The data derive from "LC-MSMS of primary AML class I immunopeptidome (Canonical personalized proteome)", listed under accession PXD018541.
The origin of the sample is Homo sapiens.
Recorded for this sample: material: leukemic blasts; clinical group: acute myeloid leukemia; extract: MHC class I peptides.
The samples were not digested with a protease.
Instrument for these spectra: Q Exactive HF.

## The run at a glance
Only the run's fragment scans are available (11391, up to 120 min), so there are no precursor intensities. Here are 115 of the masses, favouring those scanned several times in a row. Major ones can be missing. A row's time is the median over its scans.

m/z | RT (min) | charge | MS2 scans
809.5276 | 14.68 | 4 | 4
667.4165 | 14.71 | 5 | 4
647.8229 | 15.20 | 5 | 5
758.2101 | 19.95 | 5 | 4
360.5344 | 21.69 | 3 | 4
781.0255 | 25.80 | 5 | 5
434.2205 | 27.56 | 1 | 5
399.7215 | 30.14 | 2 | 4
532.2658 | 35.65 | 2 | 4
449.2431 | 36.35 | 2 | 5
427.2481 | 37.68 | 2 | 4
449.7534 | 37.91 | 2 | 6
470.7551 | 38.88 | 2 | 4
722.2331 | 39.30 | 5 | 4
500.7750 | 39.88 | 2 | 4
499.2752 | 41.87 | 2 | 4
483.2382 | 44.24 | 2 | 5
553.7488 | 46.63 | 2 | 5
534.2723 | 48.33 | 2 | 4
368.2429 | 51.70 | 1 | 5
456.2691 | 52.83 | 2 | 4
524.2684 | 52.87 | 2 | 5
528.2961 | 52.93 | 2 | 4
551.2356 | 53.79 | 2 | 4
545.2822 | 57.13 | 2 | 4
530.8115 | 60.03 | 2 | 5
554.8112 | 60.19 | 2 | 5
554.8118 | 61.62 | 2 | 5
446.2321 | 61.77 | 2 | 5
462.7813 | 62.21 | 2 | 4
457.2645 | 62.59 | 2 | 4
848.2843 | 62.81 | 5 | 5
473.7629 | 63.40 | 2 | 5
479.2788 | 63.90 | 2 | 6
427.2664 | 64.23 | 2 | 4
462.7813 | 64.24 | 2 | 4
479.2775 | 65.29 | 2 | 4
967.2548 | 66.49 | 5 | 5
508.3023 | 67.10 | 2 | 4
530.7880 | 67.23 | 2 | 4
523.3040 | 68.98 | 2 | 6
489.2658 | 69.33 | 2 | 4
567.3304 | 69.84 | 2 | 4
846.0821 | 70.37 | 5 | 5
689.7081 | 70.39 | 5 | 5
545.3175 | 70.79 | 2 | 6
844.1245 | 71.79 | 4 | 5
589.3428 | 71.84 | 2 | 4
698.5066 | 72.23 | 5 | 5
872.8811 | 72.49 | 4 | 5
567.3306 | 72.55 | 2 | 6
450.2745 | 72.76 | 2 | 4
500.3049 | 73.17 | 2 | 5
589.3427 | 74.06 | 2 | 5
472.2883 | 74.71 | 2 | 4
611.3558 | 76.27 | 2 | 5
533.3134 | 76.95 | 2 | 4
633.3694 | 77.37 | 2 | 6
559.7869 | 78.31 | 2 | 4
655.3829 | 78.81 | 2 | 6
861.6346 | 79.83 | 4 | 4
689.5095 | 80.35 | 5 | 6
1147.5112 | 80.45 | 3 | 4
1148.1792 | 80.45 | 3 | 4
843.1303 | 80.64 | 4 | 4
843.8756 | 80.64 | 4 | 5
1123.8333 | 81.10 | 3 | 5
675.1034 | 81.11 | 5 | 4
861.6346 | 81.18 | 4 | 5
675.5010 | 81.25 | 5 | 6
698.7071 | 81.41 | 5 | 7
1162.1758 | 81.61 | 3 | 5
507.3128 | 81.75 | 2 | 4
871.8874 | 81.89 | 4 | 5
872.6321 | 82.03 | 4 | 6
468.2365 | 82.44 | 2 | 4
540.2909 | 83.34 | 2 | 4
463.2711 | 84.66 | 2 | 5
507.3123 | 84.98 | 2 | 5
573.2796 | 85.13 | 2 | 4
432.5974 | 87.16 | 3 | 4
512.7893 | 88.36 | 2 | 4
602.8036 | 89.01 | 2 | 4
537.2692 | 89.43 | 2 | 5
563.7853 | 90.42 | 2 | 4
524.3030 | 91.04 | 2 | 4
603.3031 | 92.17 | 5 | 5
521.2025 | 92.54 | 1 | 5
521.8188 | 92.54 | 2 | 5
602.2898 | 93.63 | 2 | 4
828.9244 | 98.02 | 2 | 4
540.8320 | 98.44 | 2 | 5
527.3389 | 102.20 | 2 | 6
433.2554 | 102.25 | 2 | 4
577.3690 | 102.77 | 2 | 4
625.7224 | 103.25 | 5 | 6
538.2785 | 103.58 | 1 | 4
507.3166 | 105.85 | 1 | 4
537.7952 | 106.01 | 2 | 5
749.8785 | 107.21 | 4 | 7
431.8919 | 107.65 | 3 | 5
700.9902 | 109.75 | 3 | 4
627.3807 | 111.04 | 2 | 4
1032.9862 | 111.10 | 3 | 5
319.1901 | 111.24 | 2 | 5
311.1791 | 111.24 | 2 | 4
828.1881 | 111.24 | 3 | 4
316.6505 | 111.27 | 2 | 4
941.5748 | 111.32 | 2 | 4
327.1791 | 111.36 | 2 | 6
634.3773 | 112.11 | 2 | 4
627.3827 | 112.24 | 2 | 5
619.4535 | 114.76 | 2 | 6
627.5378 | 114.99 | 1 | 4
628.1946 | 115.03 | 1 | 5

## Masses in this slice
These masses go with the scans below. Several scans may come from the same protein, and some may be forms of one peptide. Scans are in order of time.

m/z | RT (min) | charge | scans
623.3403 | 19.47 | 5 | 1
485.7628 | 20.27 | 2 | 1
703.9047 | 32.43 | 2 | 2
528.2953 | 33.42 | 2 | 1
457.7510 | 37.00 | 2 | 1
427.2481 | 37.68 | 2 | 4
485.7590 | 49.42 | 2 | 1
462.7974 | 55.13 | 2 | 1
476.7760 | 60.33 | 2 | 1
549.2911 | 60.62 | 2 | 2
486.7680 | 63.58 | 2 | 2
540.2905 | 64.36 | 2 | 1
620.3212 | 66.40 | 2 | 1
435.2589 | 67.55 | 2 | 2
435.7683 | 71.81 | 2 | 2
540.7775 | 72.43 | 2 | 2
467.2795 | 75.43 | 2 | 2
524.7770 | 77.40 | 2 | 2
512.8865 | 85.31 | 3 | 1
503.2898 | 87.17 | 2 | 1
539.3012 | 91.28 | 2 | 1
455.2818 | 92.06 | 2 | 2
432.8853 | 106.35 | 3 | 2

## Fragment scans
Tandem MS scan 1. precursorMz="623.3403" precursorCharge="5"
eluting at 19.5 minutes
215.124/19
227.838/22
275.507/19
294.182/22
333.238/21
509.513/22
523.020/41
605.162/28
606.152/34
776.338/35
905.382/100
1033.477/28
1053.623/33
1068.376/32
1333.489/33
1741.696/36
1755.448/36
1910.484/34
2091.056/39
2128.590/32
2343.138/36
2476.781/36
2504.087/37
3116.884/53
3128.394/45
Top candidate: no confident match

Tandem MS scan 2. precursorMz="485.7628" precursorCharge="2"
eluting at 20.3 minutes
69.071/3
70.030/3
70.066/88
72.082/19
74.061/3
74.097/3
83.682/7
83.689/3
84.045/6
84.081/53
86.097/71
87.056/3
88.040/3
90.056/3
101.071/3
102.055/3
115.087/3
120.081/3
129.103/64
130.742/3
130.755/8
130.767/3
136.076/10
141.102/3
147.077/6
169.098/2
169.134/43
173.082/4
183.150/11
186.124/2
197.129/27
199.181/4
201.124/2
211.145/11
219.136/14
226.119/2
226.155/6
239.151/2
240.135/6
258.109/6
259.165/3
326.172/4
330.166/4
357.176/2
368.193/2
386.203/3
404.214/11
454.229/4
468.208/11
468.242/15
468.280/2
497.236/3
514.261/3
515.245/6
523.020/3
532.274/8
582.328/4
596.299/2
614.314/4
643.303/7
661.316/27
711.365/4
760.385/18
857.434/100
Top candidate: IPVEQKEGA [near certain]
Assignments: 857.434 [y8+] | 70.066 [P immonium] | 86.097 [L/I immonium] | 84.081 [K-NH3 immonium] | 169.134 [int. PV-CO] | 661.316 [y6+] | 197.129 [int. PV] | 72.082 [V immonium] | 760.385 [y7+] | 404.214 [y4+] | 183.150 [a2+] | 211.145 [b2+] | 532.274 [y5+] | 643.303 [y6-H2O+] | 84.045 [E-H2O immonium] | 147.077 [y2+] | 515.245 [y5-NH3+] | 258.109 [y3-H2O+] | 454.229 [int. PVEQ] | 582.328 [int. PVEQK] | 326.172 [int. PVE] | 711.365 [int. PVEQKE] | 102.055 [E immonium] | 101.071 [Q immonium] | 90.056 [y1+] | 386.203 [y4-H2O+] | 514.261 [y5-H2O+] | 357.176 [int. VEQ]

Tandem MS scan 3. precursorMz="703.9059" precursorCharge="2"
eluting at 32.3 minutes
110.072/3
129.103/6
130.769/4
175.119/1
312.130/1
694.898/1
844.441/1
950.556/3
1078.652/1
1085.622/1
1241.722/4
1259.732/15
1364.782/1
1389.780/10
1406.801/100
Top candidate: SSHKTFRIKRF [very likely]
Assignments: 1406.801 [p+] | 1241.722 [b10+] | 110.072 [H immonium] | 950.556 [y7-NH3+] | 1078.652 [y8-NH3+] | 1085.622 [b9+] | 844.441 [b7+] | 694.898 [p-H2O++] | 312.130 [b3+]

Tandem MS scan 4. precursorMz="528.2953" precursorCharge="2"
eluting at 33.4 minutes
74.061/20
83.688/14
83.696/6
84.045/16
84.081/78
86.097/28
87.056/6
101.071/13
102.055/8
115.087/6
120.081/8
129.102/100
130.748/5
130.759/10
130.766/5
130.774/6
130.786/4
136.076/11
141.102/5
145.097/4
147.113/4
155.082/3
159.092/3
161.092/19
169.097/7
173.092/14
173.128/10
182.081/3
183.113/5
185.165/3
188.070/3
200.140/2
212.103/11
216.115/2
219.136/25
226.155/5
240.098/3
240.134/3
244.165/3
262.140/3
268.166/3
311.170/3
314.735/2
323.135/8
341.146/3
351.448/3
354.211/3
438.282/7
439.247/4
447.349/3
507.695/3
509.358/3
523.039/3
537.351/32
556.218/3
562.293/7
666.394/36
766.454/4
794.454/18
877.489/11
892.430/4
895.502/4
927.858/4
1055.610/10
Top candidate: RPALVEQTAA [near certain]
Assignments: 666.394 [b6+] | 537.351 [b5+] | 86.097 [L/I immonium] | 74.061 [T immonium] | 161.092 [y2+] | 794.454 [b7+] | 84.045 [E-H2O immonium] | 101.071 [Q immonium] | 877.489 [b8-H2O+] | 102.055 [E immonium] | 438.282 [b4+] | 895.502 [b8+] | 766.454 [a7+] | 439.247 [b8-H2O++] | 262.140 [y3+] | 509.358 [a5+]

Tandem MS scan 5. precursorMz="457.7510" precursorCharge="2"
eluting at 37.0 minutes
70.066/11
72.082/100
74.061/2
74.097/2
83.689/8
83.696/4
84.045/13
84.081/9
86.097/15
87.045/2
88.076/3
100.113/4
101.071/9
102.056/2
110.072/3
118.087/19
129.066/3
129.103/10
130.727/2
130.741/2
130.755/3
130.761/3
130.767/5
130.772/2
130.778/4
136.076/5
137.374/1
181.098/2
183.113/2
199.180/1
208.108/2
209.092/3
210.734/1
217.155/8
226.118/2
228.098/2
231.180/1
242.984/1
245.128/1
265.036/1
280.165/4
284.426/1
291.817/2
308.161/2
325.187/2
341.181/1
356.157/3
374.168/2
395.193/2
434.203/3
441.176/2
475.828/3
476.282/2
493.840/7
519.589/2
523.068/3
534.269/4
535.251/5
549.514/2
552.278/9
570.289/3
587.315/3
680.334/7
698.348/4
Top candidate: QPVSGTQVV [near certain]
Assignments: 72.082 [V immonium] | 118.087 [y1+] | 84.045 [Q-NH3 immonium] | 70.066 [P immonium] | 101.071 [a1+] | 552.278 [b6-H2O+] | 217.155 [y2+] | 680.334 [b7-H2O+] | 698.348 [b7+] | 209.092 [b2-NH3+] | 570.289 [b6+] | 395.193 [b4-NH3+] | 374.168 [int. SGTQ] | 325.187 [b3+] | 226.118 [b2+] | 308.161 [b3-NH3+] | 74.061 [T immonium] | 208.108 [b2-H2O+] | 341.181 [int. PVSG]

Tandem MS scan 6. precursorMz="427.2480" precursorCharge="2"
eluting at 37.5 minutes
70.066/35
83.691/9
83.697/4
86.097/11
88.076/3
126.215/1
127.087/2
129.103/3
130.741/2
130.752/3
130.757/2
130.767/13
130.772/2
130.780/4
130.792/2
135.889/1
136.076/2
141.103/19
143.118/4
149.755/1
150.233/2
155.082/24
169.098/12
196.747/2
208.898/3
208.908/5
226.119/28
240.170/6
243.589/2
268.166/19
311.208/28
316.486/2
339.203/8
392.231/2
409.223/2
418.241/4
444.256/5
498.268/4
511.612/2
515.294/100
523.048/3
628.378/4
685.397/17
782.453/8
Top candidate: APGLPTARA [near certain]
Assignments: 515.294 [y5+] | 70.066 [P immonium] | 226.119 [b3+] | 311.208 [a4+] | 155.082 [int. PG] | 268.166 [int. PGL] | 141.103 [a2+] | 685.397 [y7+] | 169.098 [b2+] | 86.097 [L/I immonium] | 339.203 [b4+] | 782.453 [y8+] | 418.241 [y4+] | 628.378 [y6+] | 498.268 [y5-NH3+] | 127.087 [int. PG-CO]

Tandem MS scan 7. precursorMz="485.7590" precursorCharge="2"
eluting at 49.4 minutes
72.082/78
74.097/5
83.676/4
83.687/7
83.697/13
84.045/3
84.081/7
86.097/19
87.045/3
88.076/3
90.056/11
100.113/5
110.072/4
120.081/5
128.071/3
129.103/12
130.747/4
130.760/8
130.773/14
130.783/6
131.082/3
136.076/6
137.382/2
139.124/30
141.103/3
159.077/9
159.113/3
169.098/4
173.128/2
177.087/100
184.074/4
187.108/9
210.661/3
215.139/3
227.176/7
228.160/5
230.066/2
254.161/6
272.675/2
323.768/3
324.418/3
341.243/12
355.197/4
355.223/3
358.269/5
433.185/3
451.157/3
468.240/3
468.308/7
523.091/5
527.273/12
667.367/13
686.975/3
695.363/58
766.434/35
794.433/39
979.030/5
Top candidate: RPWSPAVSA [very likely]
Assignments: 177.087 [y2+] | 72.082 [V immonium] | 695.363 [b6+] | 794.433 [b7+] | 766.434 [a7+] | 667.367 [a6+] | 527.273 [b4+] | 90.056 [y1+] | 187.108 [int. VS] | 159.077 [y2-H2O+] | 254.161 [b2+] | 169.098 [int. PA] | 355.197 [int. SPAV] | 159.113 [int. VS-CO] | 141.103 [int. PA-CO]

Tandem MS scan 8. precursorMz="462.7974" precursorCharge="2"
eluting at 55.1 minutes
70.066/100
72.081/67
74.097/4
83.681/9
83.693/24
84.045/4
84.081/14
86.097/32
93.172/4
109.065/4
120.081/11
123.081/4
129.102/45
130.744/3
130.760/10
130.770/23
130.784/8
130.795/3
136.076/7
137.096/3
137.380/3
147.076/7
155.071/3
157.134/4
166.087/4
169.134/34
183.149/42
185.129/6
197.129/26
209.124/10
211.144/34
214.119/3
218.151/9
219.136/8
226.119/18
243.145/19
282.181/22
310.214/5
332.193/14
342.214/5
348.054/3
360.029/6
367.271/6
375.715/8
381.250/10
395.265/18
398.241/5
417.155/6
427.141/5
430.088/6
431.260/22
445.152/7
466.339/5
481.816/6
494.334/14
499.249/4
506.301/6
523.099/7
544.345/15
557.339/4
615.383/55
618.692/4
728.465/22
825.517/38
Top candidate: VPLAIVNKA [near certain]
Assignments: 70.066 [P immonium] | 72.081 [V immonium] | 615.383 [y6+] | 183.149 [int. PL-CO] | 825.517 [y8+] | 169.134 [a2+] | 211.144 [int. PL] | 86.097 [L/I immonium] | 197.129 [b2+] | 282.181 [int. PLA] | 431.260 [y4+] | 728.465 [y7+] | 243.145 [int. NK] | 395.265 [int. PLAI] | 544.345 [y5+] | 494.334 [b5+] | 84.081 [K-NH3 immonium] | 332.193 [y3+] | 381.250 [b4+] | 218.151 [y2+] | 185.129 [int. LA] | 342.214 [int. VNK] | 466.339 [a5+] | 398.241 [int. AIVN] | 310.214 [b3+] | 157.134 [int. LA-CO] | 214.119 [int. VN]

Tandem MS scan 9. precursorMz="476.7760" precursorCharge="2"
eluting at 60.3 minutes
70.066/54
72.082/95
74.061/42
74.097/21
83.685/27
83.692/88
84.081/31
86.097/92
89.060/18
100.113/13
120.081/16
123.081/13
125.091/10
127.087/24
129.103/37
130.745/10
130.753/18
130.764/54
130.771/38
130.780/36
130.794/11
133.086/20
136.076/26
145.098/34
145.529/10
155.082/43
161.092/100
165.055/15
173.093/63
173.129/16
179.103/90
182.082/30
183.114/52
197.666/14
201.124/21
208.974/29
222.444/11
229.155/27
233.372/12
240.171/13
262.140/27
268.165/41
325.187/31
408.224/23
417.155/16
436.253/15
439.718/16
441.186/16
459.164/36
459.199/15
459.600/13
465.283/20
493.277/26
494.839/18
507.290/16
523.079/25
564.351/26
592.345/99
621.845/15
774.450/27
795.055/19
Top candidate: GPLGPAVVTAA [near certain]
Assignments: 161.092 [y2+] | 592.345 [b7+] | 72.082 [V immonium] | 86.097 [L/I immonium] | 70.066 [P immonium] | 155.082 [b2+] | 74.061 [T immonium] | 268.165 [b3+] | 325.187 [b4+] | 262.140 [y3+] | 774.450 [b9-H2O+] | 493.277 [b6+] | 564.351 [a7+] | 127.087 [a2+] | 465.283 [a6+] | 436.253 [int. PLGPA] | 240.171 [a3+]

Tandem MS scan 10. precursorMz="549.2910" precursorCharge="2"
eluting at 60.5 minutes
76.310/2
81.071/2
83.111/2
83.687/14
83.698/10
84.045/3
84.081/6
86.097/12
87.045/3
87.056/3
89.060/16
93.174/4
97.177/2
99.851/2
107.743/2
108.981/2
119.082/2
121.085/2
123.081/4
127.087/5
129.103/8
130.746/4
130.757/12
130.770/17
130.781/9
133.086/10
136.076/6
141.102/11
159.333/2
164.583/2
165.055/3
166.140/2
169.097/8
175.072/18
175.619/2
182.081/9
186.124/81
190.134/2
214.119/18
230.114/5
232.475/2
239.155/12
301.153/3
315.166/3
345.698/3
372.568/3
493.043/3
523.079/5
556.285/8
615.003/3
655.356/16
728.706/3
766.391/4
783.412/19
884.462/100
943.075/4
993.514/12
Top candidate: NVTQVRAFY [near certain]
Assignments: 884.462 [y7+] | 186.124 [a2+] | 783.412 [y6+] | 214.119 [b2+] | 655.356 [y5+] | 182.081 [y1+] | 556.285 [y4+] | 136.076 [Y immonium] | 230.114 [int. TQ] | 766.391 [y6-NH3+] | 87.056 [a1+] | 84.045 [Q-NH3 immonium] | 315.166 [b3+]

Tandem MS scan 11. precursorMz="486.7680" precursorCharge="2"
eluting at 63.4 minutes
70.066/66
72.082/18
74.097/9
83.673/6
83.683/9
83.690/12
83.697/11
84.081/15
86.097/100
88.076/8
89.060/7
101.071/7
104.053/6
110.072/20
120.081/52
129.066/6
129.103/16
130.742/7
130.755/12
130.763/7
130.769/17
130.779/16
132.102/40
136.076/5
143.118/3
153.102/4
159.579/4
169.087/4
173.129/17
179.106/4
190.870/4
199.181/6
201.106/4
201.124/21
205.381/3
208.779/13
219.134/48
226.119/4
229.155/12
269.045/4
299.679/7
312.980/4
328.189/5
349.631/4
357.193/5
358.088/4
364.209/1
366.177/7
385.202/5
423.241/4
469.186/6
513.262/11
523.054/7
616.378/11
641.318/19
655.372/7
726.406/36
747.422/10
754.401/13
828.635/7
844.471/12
Top candidate: AGPMRQISL [near certain]
Assignments: 86.097 [L/I immonium] | 70.066 [P immonium] | 219.134 [y2+] | 132.102 [y1+] | 726.406 [a7+] | 201.124 [y2-H2O+] | 641.318 [b6+] | 754.401 [b7+] | 844.471 [y7+] | 513.262 [b5+] | 616.378 [y5+] | 747.422 [y6+] | 101.071 [a2+] | 104.053 [M immonium] | 129.066 [b2+] | 385.202 [int. PMR] | 226.119 [b3+]

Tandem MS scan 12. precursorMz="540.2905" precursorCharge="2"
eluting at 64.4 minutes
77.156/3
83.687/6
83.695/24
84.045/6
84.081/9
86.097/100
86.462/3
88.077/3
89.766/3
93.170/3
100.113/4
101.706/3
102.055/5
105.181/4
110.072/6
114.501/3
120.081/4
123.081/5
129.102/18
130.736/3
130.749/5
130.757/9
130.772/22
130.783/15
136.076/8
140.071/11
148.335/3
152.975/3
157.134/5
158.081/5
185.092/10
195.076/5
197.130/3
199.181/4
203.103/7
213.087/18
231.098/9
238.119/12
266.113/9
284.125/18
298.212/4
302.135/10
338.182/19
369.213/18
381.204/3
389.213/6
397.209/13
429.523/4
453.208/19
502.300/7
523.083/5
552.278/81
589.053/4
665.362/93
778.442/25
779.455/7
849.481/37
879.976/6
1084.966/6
Top candidate: ETALLVDRY [near certain]
Assignments: 86.097 [L/I immonium] | 665.362 [y5+] | 552.278 [y4+] | 849.481 [y7+] | 778.442 [y6+] | 453.208 [y3+] | 338.182 [y2+] | 284.125 [b3-H2O+] | 213.087 [b2-H2O+] | 397.209 [b4-H2O+] | 302.135 [b3+] | 231.098 [b2+] | 136.076 [Y immonium] | 203.103 [a2+] | 84.045 [E-H2O immonium] | 102.055 [a1+] | 298.212 [int. ALL]

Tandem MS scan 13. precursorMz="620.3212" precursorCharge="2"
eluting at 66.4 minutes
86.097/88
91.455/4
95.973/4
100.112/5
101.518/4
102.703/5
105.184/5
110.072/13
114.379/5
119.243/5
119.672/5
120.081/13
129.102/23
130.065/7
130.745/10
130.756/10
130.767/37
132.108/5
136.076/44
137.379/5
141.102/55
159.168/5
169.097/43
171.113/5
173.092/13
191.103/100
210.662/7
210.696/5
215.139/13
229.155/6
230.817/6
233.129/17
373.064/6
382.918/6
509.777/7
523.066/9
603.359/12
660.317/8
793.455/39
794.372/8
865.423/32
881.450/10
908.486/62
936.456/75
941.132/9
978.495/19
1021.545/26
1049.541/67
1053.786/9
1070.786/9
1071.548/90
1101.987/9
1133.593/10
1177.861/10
Top candidate: APYDGRYLITA [near certain]
Assignments: 191.103 [y2+] | 1071.548 [y9+] | 86.097 [L/I immonium] | 936.456 [b8+] | 1049.541 [b9+] | 908.486 [y8+] | 141.102 [a2+] | 136.076 [Y immonium] | 169.097 [b2+] | 793.455 [y7+] | 1021.545 [a9+] | 173.092 [y2-H2O+] | 215.139 [int. IT] | 660.317 [b6+]

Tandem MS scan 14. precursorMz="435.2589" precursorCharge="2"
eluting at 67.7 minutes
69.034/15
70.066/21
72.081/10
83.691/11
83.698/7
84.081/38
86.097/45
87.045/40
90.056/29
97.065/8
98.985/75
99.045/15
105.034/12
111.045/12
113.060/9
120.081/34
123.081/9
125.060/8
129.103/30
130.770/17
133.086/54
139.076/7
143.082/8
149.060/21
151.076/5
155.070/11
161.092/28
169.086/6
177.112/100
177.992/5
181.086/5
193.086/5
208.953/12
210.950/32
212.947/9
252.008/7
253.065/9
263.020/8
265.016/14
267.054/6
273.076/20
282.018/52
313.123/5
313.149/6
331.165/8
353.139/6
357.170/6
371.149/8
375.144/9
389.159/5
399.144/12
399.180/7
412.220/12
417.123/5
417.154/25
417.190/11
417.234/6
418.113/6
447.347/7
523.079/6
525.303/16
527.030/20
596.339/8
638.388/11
Top candidate: KADPLALAA [toss-up] / NPSLILAAA [long shot]
Assignments (first sequence): 86.097 [L/I immonium] | 84.081 [K-NH3 immonium] | 90.056 [y1+] | 161.092 [y2+] | 70.066 [P immonium] | 525.303 [b5+] | 412.220 [b4+] | 143.082 [y2-H2O+] | 596.339 [b6+]

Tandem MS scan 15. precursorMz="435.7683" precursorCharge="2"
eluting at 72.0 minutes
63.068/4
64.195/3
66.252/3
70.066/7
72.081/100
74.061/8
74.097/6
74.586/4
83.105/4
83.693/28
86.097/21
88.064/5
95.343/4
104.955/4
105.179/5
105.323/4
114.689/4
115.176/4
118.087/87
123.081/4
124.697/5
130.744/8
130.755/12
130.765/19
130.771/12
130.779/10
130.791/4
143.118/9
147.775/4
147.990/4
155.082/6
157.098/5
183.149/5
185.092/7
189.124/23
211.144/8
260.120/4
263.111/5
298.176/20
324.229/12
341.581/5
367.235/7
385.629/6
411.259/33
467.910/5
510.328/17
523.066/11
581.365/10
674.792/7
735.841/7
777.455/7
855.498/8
Top candidate: SPILVATAV [near certain]
Assignments: 72.081 [V immonium] | 118.087 [y1+] | 411.259 [b4+] | 189.124 [y2+] | 86.097 [L/I immonium] | 298.176 [b3+] | 510.328 [b5+] | 324.229 [int. PIL] | 581.365 [b6+] | 211.144 [int. PI] | 74.061 [T immonium] | 185.092 [b2+] | 70.066 [P immonium] | 183.149 [int. PI-CO] | 157.098 [a2+]

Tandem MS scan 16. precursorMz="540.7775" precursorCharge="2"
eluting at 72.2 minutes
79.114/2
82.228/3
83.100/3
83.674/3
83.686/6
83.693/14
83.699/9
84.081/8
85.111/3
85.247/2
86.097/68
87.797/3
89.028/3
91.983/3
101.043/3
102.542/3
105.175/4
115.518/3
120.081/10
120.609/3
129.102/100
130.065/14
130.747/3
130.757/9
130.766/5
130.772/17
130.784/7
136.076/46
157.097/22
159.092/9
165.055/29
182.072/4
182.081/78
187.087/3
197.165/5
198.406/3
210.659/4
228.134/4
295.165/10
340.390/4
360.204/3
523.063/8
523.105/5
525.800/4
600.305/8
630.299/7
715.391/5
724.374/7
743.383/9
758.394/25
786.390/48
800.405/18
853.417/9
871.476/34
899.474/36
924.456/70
Top candidate: GVAERSWLY [near certain]
Assignments: 129.102 [a2+] | 182.081 [y1+] | 924.456 [y7+] | 86.097 [L/I immonium] | 786.390 [b7+] | 136.076 [Y immonium] | 899.474 [b8+] | 871.476 [a8+] | 758.394 [a7+] | 157.097 [b2+] | 295.165 [y2+] | 159.092 [W immonium] | 853.417 [y6+] | 600.305 [b6+] | 724.374 [y5+] | 228.134 [b3+]

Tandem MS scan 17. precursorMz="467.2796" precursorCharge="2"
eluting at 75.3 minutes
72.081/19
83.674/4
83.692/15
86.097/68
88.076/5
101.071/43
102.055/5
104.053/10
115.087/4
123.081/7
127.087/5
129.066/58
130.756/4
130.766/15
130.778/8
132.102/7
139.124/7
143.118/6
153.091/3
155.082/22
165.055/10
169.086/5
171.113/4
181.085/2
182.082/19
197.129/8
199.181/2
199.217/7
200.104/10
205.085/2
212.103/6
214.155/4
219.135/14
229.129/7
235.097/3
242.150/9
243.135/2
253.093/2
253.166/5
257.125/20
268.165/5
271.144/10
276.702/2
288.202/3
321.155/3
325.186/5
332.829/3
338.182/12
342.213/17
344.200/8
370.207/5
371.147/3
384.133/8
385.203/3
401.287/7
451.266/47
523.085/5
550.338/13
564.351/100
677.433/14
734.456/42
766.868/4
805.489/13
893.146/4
Top candidate: GAAGILLRY [near certain]
Assignments: 564.351 [y4+] | 86.097 [L/I immonium] | 129.066 [b2+] | 451.266 [y3+] | 101.071 [a2+] | 734.456 [y6+] | 257.125 [b4+] | 182.082 [y1+] | 342.213 [a5+] | 677.433 [y5+] | 805.489 [y7+] | 338.182 [y2+] | 200.104 [b3+] | 242.150 [int. AGI] | 229.129 [a4+] | 143.118 [int. GI-CO] | 370.207 [b5+] | 171.113 [int. GI] | 321.155 [y2-NH3+]

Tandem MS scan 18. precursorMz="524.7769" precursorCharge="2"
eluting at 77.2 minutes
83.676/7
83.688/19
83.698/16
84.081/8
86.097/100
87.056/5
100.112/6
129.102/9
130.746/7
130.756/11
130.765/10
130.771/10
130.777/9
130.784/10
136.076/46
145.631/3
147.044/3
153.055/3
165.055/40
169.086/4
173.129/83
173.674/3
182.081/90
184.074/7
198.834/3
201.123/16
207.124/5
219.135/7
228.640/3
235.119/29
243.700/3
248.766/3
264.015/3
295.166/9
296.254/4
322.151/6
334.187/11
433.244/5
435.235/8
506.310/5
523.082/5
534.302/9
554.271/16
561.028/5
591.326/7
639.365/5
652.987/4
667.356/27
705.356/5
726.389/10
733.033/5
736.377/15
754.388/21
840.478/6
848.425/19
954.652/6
Top candidate: SLPHVGYLY [near certain]
Assignments: 86.097 [L/I immonium] | 182.081 [y1+] | 173.129 [a2+] | 136.076 [Y immonium] | 235.119 [int. PH] | 667.356 [int. PHVGYL] | 754.388 [b7+] | 848.425 [y7+] | 201.123 [b2+] | 554.271 [int. PHVGY] | 736.377 [b7-H2O+] | 334.187 [int. PHV] | 726.389 [a7+] | 295.166 [y2+] | 534.302 [b5+] | 435.235 [b4+] | 591.326 [b6+] | 207.124 [int. PH-CO] | 433.244 [int. VGYL] | 506.310 [a5+]

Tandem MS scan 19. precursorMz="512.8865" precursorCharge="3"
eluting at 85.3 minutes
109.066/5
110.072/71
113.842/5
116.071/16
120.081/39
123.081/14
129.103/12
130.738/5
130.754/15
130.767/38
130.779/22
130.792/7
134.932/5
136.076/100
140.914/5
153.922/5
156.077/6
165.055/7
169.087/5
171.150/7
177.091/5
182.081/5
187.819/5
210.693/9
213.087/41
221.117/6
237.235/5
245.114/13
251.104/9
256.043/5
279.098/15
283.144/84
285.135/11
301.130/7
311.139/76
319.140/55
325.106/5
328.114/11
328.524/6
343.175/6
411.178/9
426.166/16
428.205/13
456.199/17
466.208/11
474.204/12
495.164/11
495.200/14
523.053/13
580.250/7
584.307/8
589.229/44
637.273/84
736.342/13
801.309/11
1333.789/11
Top candidate: YFYDPDVGNFHY [near certain]
Assignments: 136.076 [Y immonium] | 637.273 [y5+] | 283.144 [a2+] | 311.139 [b2+] | 110.072 [H immonium] | 319.140 [y2+] | 589.229 [b4+] | 213.087 [int. DP] | 120.081 [F immonium] | 456.199 [int. GNFH] | 426.166 [int. FYD] | 279.098 [int. YD] | 736.342 [y6+] | 474.204 [b3+] | 328.114 [int. DPD] | 285.135 [int. FH] | 801.309 [b6+] | 466.208 [y3+] | 251.104 [int. YD-CO] | 301.130 [y2-H2O+] | 580.250 [y4+] | 182.081 [y1+]

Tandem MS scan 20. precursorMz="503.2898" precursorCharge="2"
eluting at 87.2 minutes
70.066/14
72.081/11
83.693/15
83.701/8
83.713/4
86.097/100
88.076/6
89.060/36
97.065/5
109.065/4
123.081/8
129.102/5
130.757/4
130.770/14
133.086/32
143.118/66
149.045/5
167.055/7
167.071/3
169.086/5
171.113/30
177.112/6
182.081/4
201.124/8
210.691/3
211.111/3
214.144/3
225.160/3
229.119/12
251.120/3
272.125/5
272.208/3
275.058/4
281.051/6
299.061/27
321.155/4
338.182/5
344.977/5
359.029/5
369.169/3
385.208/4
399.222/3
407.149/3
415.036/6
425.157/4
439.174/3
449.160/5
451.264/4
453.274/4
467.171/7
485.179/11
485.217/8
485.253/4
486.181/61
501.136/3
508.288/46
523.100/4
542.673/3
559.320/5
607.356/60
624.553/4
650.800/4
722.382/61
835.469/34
Top candidate: GLLDVGLRY [near certain]
Assignments: 86.097 [L/I immonium] | 143.118 [a2+] | 722.382 [y6+] | 607.356 [y5+] | 508.288 [y4+] | 835.469 [y7+] | 171.113 [b2+] | 229.119 [int. LD] | 72.081 [V immonium] | 201.124 [int. LD-CO] | 272.125 [int. DVG] | 338.182 [y2+] | 451.264 [y3+] | 182.081 [y1+] | 385.208 [int. LDVG] | 321.155 [y2-NH3+] | 399.222 [b4+]

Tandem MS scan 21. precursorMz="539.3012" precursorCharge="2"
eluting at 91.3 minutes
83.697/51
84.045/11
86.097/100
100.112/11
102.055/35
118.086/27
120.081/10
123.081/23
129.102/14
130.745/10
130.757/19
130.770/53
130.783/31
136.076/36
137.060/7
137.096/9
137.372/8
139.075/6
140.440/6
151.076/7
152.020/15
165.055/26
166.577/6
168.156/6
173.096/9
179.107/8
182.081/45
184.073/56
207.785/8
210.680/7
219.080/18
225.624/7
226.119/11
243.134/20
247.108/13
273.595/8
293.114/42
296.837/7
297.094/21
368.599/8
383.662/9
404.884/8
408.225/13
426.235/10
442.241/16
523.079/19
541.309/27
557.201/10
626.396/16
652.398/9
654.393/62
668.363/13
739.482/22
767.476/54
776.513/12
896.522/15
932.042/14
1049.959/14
Top candidate: RGLDVLLEY [near certain]
Assignments: 86.097 [L/I immonium] | 654.393 [b6+] | 767.476 [b7+] | 182.081 [y1+] | 293.114 [y2-H2O+] | 136.076 [Y immonium] | 102.055 [E immonium] | 541.309 [b5+] | 739.482 [a7+] | 626.396 [a6+] | 442.241 [b4+] | 896.522 [b8+] | 84.045 [E-H2O immonium]

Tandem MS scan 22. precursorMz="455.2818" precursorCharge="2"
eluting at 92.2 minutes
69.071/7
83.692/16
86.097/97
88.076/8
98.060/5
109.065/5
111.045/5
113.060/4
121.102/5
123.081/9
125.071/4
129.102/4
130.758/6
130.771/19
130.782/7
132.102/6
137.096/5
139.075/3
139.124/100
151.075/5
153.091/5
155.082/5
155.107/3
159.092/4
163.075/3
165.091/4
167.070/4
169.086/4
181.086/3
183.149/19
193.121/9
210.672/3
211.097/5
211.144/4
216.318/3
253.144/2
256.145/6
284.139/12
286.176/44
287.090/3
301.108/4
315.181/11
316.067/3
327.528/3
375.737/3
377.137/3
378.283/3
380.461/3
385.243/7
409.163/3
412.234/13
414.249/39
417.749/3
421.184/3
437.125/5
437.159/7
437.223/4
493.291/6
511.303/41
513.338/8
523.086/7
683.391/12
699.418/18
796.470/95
Top candidate: IPWKVPGL [near certain]
Assignments: 86.097 [L/I immonium] | 796.470 [y7+] | 286.176 [y3+] | 511.303 [int. PWKV] | 414.249 [int. WKV] | 183.149 [a2+] | 699.418 [y6+] | 412.234 [int. PWK] | 513.338 [y5+] | 385.243 [y4+] | 132.102 [y1+] | 211.144 [b2+] | 159.092 [W immonium]

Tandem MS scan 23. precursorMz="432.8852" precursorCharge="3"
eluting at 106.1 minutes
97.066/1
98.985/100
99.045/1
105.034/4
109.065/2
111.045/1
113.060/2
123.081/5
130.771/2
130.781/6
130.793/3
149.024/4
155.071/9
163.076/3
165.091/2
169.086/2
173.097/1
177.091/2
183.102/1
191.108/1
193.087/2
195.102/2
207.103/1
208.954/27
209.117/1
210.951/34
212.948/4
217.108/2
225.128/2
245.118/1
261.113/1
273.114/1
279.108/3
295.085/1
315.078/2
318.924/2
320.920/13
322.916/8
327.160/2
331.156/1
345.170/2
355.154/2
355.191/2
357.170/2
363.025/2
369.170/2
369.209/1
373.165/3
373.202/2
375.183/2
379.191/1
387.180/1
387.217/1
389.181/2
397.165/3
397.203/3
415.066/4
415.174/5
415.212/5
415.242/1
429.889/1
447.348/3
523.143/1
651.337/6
Top candidate: unassigned

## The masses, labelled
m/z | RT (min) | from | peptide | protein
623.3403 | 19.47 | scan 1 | no label | -
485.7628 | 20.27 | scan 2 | IPVEQKEGA | DDX21
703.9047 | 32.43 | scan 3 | SSHKTFRIKRF | RPL39
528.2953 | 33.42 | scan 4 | RPALVEQTAA | HIPK1
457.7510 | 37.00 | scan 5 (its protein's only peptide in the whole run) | QPVSGTQVV | NFYC (rests on one peptide)
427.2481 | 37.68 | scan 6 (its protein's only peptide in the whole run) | APGLPTARA | NENF (rests on one peptide)
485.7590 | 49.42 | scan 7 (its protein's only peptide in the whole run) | RPWSPAVSA | SKI (rests on one peptide)
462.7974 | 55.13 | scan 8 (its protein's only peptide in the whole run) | VPLAIVNKA | DYNC1H1 (rests on one peptide)
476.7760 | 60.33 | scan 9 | GPLGPAVVTAA | NOMO1 (or a close relative)
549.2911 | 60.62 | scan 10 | NVTQVRAFY | CAT
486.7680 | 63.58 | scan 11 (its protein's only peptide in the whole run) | AGPMRQISL | RSBN1 (or a close relative) (rests on one peptide)
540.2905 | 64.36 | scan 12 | ETALLVDRY | CSTF3
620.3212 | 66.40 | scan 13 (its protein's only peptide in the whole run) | APYDGRYLITA | EMILIN2 (rests on one peptide)
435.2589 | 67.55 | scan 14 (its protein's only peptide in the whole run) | KADPLALAA (uncertain) | ALDH1L2, if the peptide is right (rests on one peptide)
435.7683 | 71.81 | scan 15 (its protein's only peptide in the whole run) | SPILVATAV | DDX3X (or a close relative) (rests on one peptide)
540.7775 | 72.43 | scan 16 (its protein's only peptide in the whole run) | GVAERSWLY | MEN1 (rests on one peptide)
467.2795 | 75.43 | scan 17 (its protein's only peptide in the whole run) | GAAGILLRY | PSMC3IP (rests on one peptide)
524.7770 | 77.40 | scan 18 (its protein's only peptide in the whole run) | SLPHVGYLY | HPS3 (rests on one peptide)
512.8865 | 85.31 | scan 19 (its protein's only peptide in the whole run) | YFYDPDVGNFHY | HDAC3 (rests on one peptide)
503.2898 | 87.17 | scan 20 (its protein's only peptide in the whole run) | GLLDVGLRY | C2CD3 (rests on one peptide)
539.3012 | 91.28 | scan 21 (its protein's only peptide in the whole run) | RGLDVLLEY | FMNL1 (rests on one peptide)
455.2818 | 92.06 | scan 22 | IPWKVPGL | PRPF8
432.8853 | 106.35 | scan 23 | no label | -